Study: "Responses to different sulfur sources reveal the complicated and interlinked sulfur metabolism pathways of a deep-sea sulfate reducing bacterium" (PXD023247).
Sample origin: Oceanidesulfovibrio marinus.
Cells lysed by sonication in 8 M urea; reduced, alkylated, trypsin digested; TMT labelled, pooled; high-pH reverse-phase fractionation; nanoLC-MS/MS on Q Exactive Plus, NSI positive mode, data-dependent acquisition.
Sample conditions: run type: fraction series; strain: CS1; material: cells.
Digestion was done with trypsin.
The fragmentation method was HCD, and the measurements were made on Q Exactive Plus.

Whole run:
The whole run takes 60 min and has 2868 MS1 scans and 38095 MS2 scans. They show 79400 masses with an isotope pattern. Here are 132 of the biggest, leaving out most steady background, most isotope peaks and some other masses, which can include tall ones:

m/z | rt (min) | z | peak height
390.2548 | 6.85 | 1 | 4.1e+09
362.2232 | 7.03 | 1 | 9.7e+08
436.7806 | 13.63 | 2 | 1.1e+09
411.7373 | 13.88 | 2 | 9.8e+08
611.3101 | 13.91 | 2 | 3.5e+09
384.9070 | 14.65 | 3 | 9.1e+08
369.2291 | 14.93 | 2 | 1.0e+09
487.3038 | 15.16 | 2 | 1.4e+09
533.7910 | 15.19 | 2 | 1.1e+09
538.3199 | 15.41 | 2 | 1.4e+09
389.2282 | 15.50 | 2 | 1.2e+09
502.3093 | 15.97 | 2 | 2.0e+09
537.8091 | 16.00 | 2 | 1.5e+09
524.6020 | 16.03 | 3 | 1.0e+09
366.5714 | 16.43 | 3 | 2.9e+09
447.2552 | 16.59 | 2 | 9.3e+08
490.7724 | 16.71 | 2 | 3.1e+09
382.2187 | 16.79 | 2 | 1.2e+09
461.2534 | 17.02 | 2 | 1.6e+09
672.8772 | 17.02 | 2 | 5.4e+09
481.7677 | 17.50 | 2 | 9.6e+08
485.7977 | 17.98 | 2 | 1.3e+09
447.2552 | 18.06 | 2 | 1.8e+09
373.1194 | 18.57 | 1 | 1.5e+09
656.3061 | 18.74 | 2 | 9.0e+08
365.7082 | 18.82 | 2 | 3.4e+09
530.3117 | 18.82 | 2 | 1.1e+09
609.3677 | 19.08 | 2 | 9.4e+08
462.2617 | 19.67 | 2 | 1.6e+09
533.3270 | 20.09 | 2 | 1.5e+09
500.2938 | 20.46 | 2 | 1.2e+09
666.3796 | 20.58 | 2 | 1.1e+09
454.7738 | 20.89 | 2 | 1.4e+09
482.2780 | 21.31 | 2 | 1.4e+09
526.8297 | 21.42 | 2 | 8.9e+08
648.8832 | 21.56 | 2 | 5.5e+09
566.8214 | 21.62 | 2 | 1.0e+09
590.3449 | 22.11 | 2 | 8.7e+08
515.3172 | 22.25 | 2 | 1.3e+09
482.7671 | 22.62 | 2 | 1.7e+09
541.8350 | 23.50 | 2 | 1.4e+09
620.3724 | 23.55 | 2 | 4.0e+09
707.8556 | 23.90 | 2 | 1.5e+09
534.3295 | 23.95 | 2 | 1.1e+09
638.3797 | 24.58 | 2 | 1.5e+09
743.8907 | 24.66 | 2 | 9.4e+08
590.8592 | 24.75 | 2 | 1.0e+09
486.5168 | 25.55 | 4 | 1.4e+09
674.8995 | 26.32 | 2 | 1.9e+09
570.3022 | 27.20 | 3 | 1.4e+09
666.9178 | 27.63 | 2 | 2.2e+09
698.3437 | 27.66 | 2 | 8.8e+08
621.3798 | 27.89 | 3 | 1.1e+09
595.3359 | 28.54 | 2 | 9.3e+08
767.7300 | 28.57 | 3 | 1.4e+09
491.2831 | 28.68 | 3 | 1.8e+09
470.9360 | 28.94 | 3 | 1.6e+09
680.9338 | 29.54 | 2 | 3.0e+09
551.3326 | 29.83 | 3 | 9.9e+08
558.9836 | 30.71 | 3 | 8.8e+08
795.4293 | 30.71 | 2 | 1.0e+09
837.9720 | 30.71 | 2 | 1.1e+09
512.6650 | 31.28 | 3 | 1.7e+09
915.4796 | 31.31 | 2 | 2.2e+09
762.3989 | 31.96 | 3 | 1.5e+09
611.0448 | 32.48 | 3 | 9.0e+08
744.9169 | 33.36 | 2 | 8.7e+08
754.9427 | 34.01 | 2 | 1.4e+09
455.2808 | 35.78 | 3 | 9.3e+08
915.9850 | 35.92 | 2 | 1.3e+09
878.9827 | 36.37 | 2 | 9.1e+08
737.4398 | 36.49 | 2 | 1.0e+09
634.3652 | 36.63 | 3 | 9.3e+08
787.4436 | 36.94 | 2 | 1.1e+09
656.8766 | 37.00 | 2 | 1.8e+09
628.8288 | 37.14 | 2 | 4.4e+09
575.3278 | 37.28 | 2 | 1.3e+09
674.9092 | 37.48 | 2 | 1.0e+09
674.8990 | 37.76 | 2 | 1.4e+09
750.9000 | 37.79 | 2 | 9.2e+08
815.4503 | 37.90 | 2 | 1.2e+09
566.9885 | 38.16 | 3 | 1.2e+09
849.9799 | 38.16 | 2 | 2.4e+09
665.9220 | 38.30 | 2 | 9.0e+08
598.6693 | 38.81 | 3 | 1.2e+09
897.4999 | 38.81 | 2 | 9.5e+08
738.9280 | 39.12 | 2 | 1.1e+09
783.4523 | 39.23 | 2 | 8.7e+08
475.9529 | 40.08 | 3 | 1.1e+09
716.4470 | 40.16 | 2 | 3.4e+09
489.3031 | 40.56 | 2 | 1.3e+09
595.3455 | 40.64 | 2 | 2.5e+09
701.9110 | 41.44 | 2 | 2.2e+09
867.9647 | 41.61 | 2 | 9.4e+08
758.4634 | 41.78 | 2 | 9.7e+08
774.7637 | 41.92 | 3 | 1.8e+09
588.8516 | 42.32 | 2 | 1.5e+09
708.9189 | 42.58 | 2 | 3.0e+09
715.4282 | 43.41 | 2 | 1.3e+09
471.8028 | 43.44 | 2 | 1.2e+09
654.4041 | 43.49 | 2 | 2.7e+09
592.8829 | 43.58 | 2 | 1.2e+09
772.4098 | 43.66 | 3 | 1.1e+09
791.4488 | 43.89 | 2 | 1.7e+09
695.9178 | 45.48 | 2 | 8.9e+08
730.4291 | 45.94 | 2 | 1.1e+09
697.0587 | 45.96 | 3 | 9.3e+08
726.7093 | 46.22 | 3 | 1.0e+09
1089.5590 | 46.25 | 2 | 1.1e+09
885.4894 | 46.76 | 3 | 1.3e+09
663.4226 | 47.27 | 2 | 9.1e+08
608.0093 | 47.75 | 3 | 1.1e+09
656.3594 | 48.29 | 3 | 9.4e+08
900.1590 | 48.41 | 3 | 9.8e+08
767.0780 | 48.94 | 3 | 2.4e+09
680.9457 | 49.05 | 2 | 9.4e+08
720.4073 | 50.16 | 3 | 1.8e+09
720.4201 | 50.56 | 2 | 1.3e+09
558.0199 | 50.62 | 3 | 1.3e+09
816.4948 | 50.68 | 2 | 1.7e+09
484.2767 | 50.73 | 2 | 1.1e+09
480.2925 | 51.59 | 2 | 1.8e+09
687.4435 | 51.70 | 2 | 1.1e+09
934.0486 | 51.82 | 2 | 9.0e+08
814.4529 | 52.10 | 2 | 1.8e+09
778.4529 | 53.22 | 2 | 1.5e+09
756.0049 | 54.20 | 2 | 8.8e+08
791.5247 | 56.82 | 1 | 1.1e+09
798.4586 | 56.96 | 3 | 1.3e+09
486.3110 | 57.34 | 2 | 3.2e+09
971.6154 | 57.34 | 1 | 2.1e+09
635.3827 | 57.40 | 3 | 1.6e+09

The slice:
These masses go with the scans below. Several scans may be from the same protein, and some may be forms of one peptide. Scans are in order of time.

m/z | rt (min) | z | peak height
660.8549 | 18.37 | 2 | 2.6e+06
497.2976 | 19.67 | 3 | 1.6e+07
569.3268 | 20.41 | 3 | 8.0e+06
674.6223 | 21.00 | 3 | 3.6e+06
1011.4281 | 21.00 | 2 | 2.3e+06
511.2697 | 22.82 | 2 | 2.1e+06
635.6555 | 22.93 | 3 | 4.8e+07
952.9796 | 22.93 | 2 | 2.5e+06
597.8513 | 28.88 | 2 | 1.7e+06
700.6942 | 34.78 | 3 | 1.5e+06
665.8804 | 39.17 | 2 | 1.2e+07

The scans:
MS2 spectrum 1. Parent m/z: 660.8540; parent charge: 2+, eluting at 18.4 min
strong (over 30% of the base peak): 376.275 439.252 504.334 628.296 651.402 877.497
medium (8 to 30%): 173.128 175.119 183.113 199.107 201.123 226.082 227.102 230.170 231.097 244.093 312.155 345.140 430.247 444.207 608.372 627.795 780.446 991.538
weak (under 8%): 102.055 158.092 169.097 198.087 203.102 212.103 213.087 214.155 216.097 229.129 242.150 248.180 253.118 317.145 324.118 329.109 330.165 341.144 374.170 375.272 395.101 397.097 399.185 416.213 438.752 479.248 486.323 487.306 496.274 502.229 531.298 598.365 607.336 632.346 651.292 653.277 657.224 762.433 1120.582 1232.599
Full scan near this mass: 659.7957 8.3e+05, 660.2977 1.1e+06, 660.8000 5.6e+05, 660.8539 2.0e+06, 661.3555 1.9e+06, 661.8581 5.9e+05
Proposed sequence: VTENPEFQK[TMT6plex]
Estimated probability: 99%
From: Tripartite tricarboxylate transporter substrate binding protein (DQK91_20505, A0A6P1ZAL9)
Ions assigned: 102.055 (imm. E) | 173.128 (a(2)) | 183.113 (b(2)-H2O) | 199.107 (internal PE-CO) | 201.123 (b(2)) | 203.102 (internal TE-CO) | 212.103 (internal NP) | 213.087 (internal TE-H2O) | 216.097 (internal EN-CO) | 226.082 (internal EN-H2O) | 227.102 (internal PE) | 230.170 (whole tag) | 231.097 (internal TE) | 244.093 (internal EN) | 312.155 (b(3)-H2O) | 330.165 (b(3)) | 341.144 (internal ENP) | 345.140 (internal TEN) | 374.170 (internal PEF) | 376.275 (y(1)) | 416.213 (a(4)) | 430.247 (y(5)-H2O++) | 439.252 (y(5)++) | 444.207 (b(4)) | 486.323 (y(2)-H2O) | 487.306 (y(2)-NH3) | 496.274 (y(6)++) | 502.229 (internal PEFQ) | 504.334 (y(2)) | 651.402 (y(3)) | 653.277 (b(6)-NH3) | 762.433 (y(4)-H2O) | 780.446 (y(4)) | 877.497 (y(5)) | 991.538 (y(6)) | 1120.582 (y(7))

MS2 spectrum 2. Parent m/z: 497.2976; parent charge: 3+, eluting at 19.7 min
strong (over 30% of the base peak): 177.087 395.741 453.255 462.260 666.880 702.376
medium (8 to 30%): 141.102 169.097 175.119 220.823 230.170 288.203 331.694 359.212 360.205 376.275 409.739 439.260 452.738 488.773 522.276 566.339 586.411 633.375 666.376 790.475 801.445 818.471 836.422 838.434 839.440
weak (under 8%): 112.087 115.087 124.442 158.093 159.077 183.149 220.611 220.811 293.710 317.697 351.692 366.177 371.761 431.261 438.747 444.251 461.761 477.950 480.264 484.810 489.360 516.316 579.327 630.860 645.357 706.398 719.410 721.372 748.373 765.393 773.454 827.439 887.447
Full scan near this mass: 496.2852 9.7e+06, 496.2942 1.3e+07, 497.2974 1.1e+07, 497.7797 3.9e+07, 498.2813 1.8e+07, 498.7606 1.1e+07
Proposed sequence: [TMT6plex]-EYPERPIK[TMT6plex]
Estimated probability: 99%
From: Tripartite tricarboxylate transporter substrate binding protein (DQK91_20505, A0A6P1ZAL9)
Ions assigned: 112.087 (imm. R-NH3) | 230.170 (whole tag) | 293.710 (y(3)++) | 359.212 (b(1)) | 371.761 (y(4)++) | 376.275 (y(1)) | 452.738 (b(5)++) | 484.810 (y(6)++) | 489.360 (y(2)) | 522.276 (b(2)) | 566.339 (y(7)++) | 586.411 (y(3)) | 748.373 (b(4)) | 887.447 (b(5)-NH3)

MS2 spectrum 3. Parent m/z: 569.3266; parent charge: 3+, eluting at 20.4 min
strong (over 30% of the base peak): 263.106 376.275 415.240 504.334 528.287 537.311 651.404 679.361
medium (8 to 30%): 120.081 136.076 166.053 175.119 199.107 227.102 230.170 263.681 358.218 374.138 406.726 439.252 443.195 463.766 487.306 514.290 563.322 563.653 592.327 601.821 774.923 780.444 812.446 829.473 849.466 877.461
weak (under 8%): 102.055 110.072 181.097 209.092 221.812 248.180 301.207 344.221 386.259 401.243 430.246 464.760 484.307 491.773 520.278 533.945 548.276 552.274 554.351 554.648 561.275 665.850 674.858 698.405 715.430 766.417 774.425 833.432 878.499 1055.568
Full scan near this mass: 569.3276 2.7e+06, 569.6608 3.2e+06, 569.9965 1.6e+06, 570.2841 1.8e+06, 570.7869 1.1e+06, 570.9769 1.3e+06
Compared with scan 1, this peptide measures about 385.26 Da heavier. Recurring here: that scan's y(1), y(2), y(3), y(4) and y(5)++. Moved by the same mass: scan 1's b(3) to 715.430 (b(4) here), b(4) to 829.473 (b(5) here).
Proposed sequence: [TMT6plex]-RVTENPEFQK[TMT6plex]
Estimated probability: 99%
From: Tripartite tricarboxylate transporter substrate binding protein (DQK91_20505, A0A6P1ZAL9)
Ions assigned: 102.055 (imm. E) | 120.081 (imm. F) | 199.107 (internal PE-CO) | 209.092 (internal PE-H2O) | 227.102 (internal PE) | 230.170 (whole tag) | 358.218 (b(4)++) | 376.275 (y(1)) | 406.726 (b(5)-NH3++) | 415.240 (b(5)++) | 430.246 (y(5)-H2O++) | 439.252 (y(5)++) | 463.766 (b(6)++) | 487.306 (y(2)-NH3) | 504.334 (y(2)) | 528.287 (b(7)++) | 563.322 (prec-H2O+++) | 563.653 (prec-NH3+++) | 601.821 (b(8)++) | 651.404 (y(3)) | 665.850 (b(9)++) | 698.405 (b(4)-NH3) | 715.430 (b(4)) | 780.444 (y(4)) | 812.446 (b(5)-NH3) | 829.473 (b(5)) | 1055.568 (b(7))

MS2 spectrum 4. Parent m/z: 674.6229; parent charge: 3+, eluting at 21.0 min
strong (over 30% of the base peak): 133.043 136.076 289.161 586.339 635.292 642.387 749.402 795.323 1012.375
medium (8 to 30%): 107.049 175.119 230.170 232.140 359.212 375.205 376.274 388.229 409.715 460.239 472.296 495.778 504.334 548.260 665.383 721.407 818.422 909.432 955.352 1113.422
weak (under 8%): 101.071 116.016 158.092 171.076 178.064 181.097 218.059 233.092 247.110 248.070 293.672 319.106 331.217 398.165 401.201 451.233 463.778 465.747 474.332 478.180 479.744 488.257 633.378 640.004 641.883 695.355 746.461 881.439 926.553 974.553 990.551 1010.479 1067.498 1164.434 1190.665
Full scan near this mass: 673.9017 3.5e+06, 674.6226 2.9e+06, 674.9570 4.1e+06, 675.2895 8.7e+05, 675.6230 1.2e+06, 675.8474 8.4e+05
Proposed sequence: [TMT6plex]-EINYC[Carbamidomethyl]TGC[Carbamidomethyl]C[Carbamidomethyl]SC[Carbamidomethyl]VGGR
Estimated probability: 99%
From: Flavodoxin family protein (E8L03_03160, A0ABX6NBL9)
Ions assigned: 133.043 (imm. C(cam)) | 136.076 (imm. Y) | 158.092 (y(1)-NH3) | 175.119 (y(1)) | 218.059 (internal GC[Carbamidomethyl]) | 230.170 (whole tag) | 232.140 (y(2)) | 248.070 (internal C[Carbamidomethyl]S) | 289.161 (y(3)) | 319.106 (internal C[Carbamidomethyl]TG) | 331.217 (a(1)) | 359.212 (b(1)) | 388.229 (y(4)) | 398.165 (y(7)++) | 472.296 (b(2)) | 478.180 (y(8)++) | 548.260 (y(5)) | 586.339 (b(3)) | 635.292 (y(6)) | 721.407 (a(4)) | 749.402 (b(4)) | 795.323 (y(7)) | 881.439 (a(5)) | 909.432 (b(5)) | 955.352 (y(8)) | 1010.479 (b(6)) | 1012.375 (y(9)) | 1067.498 (b(7)) | 1113.422 (y(10))

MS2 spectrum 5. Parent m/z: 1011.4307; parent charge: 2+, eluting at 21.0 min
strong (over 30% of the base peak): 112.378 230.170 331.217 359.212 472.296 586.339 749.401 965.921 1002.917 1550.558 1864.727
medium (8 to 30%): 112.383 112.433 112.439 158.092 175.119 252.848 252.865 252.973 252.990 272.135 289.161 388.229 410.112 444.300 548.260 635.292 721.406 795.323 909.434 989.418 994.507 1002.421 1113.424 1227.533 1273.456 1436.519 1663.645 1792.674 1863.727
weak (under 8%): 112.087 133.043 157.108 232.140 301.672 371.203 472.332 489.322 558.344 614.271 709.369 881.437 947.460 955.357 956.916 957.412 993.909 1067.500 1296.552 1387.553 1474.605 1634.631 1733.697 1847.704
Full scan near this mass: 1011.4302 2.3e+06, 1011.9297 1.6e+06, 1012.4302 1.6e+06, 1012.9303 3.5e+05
The same neutral mass as scan 4, in a different charge state and at about the same time. Recurring here: that scan's y(2), y(3), y(4), y(5), y(6), y(7), y(8) and y(10).
Proposed sequence: [TMT6plex]-EINYC[Carbamidomethyl]TGC[Carbamidomethyl]C[Carbamidomethyl]SC[Carbamidomethyl]VGGR
Estimated probability: 99%
From: Flavodoxin family protein (E8L03_03160, A0ABX6NBL9)
Ions assigned: 112.087 (imm. R-NH3) | 133.043 (imm. C(cam)) | 157.108 (y(1)-H2O) | 158.092 (y(1)-NH3) | 175.119 (y(1)) | 230.170 (whole tag) | 232.140 (y(2)) | 272.135 (y(3)-NH3) | 289.161 (y(3)) | 331.217 (a(1)) | 359.212 (b(1)) | 371.203 (y(4)-NH3) | 388.229 (y(4)) | 444.300 (a(2)) | 472.296 (b(2)) | 548.260 (y(5)) | 558.344 (a(3)) | 586.339 (b(3)) | 635.292 (y(6)) | 721.406 (a(4)) | 749.401 (b(4)) | 795.323 (y(7)) | 881.437 (a(5)) | 909.434 (b(5)) | 955.357 (y(8)) | 1002.421 (prec-H2O++) | 1002.917 (prec-NH3++) | 1067.500 (b(7)) | 1113.424 (y(10)) | 1227.533 (b(8)) | 1273.456 (y(11)) | 1387.553 (b(9)) | 1436.519 (y(12)) | 1474.605 (b(10)) | 1550.558 (y(13)) | 1634.631 (b(11)) | 1663.645 (y(14)) | 1733.697 (b(12))

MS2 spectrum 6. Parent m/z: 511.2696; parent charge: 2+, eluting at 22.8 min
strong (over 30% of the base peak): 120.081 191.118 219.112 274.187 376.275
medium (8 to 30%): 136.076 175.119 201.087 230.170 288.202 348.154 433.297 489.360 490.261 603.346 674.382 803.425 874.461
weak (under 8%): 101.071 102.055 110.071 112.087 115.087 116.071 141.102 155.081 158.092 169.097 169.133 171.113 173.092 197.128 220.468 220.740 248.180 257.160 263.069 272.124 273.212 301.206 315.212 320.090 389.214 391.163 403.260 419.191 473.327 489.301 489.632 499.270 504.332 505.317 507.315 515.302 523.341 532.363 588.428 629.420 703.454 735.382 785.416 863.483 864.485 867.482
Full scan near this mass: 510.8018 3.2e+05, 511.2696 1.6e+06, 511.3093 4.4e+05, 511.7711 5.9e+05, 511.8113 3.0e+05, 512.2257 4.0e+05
Proposed sequence: FAEALTDVR
Estimated probability: 99%
From: Tripartite tricarboxylate transporter substrate binding protein (DQK91_20505, A0A6P1ZAL9)
Ions assigned: 102.055 (imm. E) | 112.087 (imm. R-NH3) | 120.081 (imm. F) | 158.092 (y(1)-NH3) | 173.092 (internal AE-CO) | 175.119 (y(1)) | 191.118 (a(2)) | 201.087 (internal AE) | 219.112 (b(2)) | 257.160 (y(2)-NH3) | 272.124 (internal AEA) | 274.187 (y(2)) | 348.154 (b(3)) | 389.214 (y(3)) | 419.191 (b(4)) | 490.261 (y(4)) | 603.346 (y(5)) | 674.382 (y(6)) | 785.416 (y(7)-H2O) | 803.425 (y(7)) | 874.461 (y(8))

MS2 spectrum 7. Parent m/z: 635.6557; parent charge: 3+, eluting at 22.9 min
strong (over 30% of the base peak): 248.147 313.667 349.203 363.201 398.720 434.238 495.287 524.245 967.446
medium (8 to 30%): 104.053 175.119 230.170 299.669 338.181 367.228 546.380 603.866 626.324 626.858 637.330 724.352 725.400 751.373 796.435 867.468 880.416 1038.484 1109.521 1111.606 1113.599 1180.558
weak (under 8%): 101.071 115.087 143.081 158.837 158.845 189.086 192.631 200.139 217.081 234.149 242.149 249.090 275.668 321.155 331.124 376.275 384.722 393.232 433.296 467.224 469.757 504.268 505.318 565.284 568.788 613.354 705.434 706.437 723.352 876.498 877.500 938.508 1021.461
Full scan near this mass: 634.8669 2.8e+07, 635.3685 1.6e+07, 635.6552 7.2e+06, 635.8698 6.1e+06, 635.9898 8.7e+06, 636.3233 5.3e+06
Proposed sequence: [TMT6plex]-HQMVAAASENLGEYR
Estimated probability: 99%
From: Methyl-accepting chemotaxis protein (E8L03_18995, A0ABX6NKY2)
Ions assigned: 101.071 (imm. Q) | 104.053 (imm. M) | 115.087 (internal AA-CO) | 143.081 (internal AA) | 175.119 (y(1)) | 189.086 (internal SE-CO) | 217.081 (internal SE) | 230.170 (whole tag) | 242.149 (internal VAA) | 248.147 (b(2)++) | 313.667 (b(3)++) | 321.155 (y(2)-NH3) | 331.124 (internal SEN) | 338.181 (y(2)) | 363.201 (b(4)++) | 367.228 (b(1)) | 398.720 (b(5)++) | 434.238 (b(6)++) | 467.224 (y(3)) | 469.757 (b(7)++) | 495.287 (b(2)) | 504.268 (b(8)-H2O++) | 524.245 (y(4)) | 568.788 (b(9)-H2O++) | 626.324 (b(3)) | 637.330 (y(5)) | 725.400 (b(4)) | 751.373 (y(6)) | 796.435 (b(5)) | 867.468 (b(6)) | 880.416 (y(7)) | 938.508 (b(7)) | 967.446 (y(8)) | 1021.461 (y(9)-NH3) | 1038.484 (y(9)) | 1109.521 (y(10)) | 1180.558 (y(11))

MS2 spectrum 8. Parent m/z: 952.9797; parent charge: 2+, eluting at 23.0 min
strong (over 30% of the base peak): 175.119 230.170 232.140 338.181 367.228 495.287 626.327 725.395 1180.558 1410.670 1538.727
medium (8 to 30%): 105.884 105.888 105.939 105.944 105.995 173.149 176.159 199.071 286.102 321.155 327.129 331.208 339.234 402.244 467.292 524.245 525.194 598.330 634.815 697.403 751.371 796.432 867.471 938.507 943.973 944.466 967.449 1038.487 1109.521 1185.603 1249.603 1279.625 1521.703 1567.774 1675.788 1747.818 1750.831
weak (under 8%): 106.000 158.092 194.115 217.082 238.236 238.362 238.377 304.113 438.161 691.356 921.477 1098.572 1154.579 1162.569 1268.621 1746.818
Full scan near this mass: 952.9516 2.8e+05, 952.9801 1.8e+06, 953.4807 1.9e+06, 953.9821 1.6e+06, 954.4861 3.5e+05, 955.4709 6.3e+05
Same neutral mass as scan 7, in a different charge state and at about the same time. Shared peaks include that scan's y(1), y(2), y(4), y(6), y(8), y(9), y(10) and y(11).
Proposed sequence: [TMT6plex]-HQMVAAASENLGEYR
Estimated probability: 99%
From: Methyl-accepting chemotaxis protein (E8L03_18995, A0ABX6NKY2)
Ions assigned: 158.092 (y(1)-NH3) | 175.119 (y(1)) | 199.071 (internal SE-H2O) | 217.082 (internal SE) | 230.170 (whole tag) | 321.155 (y(2)-NH3) | 338.181 (y(2)) | 339.234 (a(1)) | 367.228 (b(1)) | 467.292 (a(2)) | 495.287 (b(2)) | 524.245 (y(4)) | 598.330 (a(3)) | 626.327 (b(3)) | 634.815 (b(10)++) | 691.356 (b(11)++) | 697.403 (a(4)) | 725.395 (b(4)) | 751.371 (y(6)) | 796.432 (b(5)) | 867.471 (b(6)) | 921.477 (b(7)-NH3) | 938.507 (b(7)) | 943.973 (prec-H2O++) | 944.466 (prec-NH3++) | 967.449 (y(8)) | 1038.487 (y(9)) | 1109.521 (y(10)) | 1154.579 (b(9)) | 1180.558 (y(11)) | 1268.621 (b(10)) | 1279.625 (y(12)) | 1410.670 (y(13)) | 1521.703 (y(14)-NH3) | 1538.727 (y(14)) | 1567.774 (b(13))

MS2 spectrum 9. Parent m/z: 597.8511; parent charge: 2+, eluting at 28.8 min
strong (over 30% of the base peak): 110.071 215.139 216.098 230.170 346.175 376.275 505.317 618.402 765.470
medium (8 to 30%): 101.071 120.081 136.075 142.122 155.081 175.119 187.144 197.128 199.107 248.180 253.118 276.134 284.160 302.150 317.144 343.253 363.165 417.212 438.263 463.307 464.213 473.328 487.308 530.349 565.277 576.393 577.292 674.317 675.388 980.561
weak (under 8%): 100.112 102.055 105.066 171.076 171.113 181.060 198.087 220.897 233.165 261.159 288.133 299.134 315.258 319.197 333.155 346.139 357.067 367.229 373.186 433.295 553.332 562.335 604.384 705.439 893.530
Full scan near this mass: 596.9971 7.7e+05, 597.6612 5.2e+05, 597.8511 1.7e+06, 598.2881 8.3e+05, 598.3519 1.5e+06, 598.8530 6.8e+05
Proposed sequence: ITSQFLEK[TMT6plex]
Estimated probability: 99%
From: Tripartite tricarboxylate transporter substrate binding protein (DQK91_20505, A0A6P1ZAL9)
Ions assigned: 101.071 (imm. Q) | 102.055 (imm. E) | 120.081 (imm. F) | 187.144 (a(2)) | 197.128 (b(2)-H2O) | 198.087 (internal SQ-H2O) | 215.139 (b(2)) | 216.098 (internal SQ) | 230.170 (whole tag) | 233.165 (internal FL-CO) | 261.159 (internal FL) | 276.134 (internal QF) | 284.160 (b(3)-H2O) | 299.134 (internal TSQ-H2O) | 317.144 (internal TSQ) | 363.165 (internal SQF) | 376.275 (y(1)) | 438.263 (y(5)-H2O++) | 464.213 (internal TSQF) | 487.308 (y(2)-H2O) | 505.317 (y(2)) | 577.292 (b(5)) | 618.402 (y(3)) | 765.470 (y(4)) | 893.530 (y(5)) | 980.561 (y(6))

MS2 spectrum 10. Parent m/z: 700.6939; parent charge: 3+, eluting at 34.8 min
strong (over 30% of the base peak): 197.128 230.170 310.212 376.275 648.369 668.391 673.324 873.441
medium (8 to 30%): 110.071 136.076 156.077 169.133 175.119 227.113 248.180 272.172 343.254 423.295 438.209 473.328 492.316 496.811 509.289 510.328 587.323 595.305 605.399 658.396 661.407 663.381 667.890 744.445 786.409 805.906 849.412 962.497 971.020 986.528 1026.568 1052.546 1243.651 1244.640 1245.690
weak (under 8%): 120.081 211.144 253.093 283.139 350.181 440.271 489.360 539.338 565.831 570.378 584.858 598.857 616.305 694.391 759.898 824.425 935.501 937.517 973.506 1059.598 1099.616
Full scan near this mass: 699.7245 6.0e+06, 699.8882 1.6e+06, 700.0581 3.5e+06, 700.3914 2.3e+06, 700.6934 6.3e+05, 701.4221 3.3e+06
Proposed sequence: [TMT6plex]-K[TMT6plex]GGNSDLLC[Carbamidomethyl]DEFMR
Estimated probability: 65%
Other candidates: other (35%)
From: Flavodoxin family protein (E8L03_03160, A0ABX6NBL9), if the peptide is right
Ions assigned: 120.081 (imm. F) | 175.119 (y(1)) | 230.170 (whole tag) | 509.289 (b(6)++) | 565.831 (b(7)++) | 759.898 (b(10)++) | 824.425 (b(11)++)

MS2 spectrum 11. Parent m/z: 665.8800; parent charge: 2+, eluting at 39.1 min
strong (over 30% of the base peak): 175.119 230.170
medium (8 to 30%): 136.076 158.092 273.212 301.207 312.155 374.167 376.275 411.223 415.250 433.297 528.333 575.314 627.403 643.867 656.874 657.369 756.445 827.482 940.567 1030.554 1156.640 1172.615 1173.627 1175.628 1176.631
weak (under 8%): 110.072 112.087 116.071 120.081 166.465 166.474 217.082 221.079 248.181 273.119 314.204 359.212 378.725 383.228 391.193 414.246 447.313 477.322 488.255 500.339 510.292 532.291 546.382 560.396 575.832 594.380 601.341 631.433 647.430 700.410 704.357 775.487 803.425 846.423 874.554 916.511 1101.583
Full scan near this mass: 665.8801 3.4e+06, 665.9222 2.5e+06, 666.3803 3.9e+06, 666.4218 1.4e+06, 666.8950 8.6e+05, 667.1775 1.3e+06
Proposed sequence: [TMT6plex]-ANLVEAITDR
Estimated probability: 99%
From: Methyl-accepting chemotaxis protein (E8L03_18995, A0ABX6NKY2)
Ions assigned: 112.087 (imm. R-NH3) | 158.092 (y(1)-NH3) | 175.119 (y(1)) | 217.082 (internal TD) | 230.170 (whole tag) | 273.119 (y(2)-NH3) | 273.212 (a(1)) | 301.207 (b(1)) | 374.167 (y(3)-NH3) | 391.193 (y(3)) | 415.250 (b(2)) | 500.339 (a(3)) | 528.333 (b(3)) | 575.314 (y(5)) | 627.403 (b(4)) | 656.874 (prec-H2O++) | 657.369 (prec-NH3++) | 704.357 (y(6)) | 756.445 (b(5)) | 803.425 (y(7)) | 827.482 (b(6)) | 916.511 (y(8)) | 940.567 (b(7)) | 1030.554 (y(9)) | 1156.640 (b(9))

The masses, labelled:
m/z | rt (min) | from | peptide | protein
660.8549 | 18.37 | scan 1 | VTENPEFQK[TMT6plex] | Tripartite tricarboxylate transporter substrate binding protein (A0A6P1ZAL9)
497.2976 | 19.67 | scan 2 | [TMT6plex]-EYPERPIK[TMT6plex] | Tripartite tricarboxylate transporter substrate binding protein (A0A6P1ZAL9)
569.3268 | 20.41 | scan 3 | [TMT6plex]-RVTENPEFQK[TMT6plex] | Tripartite tricarboxylate transporter substrate binding protein (A0A6P1ZAL9)
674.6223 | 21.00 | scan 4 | [TMT6plex]-EINYC[Carbamidomethyl]TGC[Carbamidomethyl]C[Carbamidomethyl]SC[Carbamidomethyl]VGGR | Flavodoxin family protein (A0ABX6NBL9)
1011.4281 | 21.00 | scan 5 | [TMT6plex]-EINYC[Carbamidomethyl]TGC[Carbamidomethyl]C[Carbamidomethyl]SC[Carbamidomethyl]VGGR | Flavodoxin family protein (A0ABX6NBL9)
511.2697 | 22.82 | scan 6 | FAEALTDVR | Tripartite tricarboxylate transporter substrate binding protein (A0A6P1ZAL9)
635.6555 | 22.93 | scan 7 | [TMT6plex]-HQMVAAASENLGEYR | Methyl-accepting chemotaxis protein (A0ABX6NKY2)
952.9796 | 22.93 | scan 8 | [TMT6plex]-HQMVAAASENLGEYR | Methyl-accepting chemotaxis protein (A0ABX6NKY2)
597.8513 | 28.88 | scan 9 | ITSQFLEK[TMT6plex] | Tripartite tricarboxylate transporter substrate binding protein (A0A6P1ZAL9)
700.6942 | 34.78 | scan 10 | [TMT6plex]-K[TMT6plex]GGNSDLLC[Carbamidomethyl]DEFMR (uncertain) | Flavodoxin family protein (A0ABX6NBL9), if the peptide is right
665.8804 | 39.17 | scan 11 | [TMT6plex]-ANLVEAITDR | Methyl-accepting chemotaxis protein (A0ABX6NKY2)

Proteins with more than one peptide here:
- Scans 1, 2, 3, 6 and 9: 5 peptides of Tripartite tricarboxylate transporter substrate binding protein (DQK91_20505, A0A6P1ZAL9). These scans cover residues 28-35, 52-59, 272-281 and 298-306 of its 318 residues.
- Scans 7, 8 and 11: 2 peptides of Methyl-accepting chemotaxis protein (E8L03_18995, A0ABX6NKY2). These scans cover residues 102-116 and 238-247 of its 659 residues.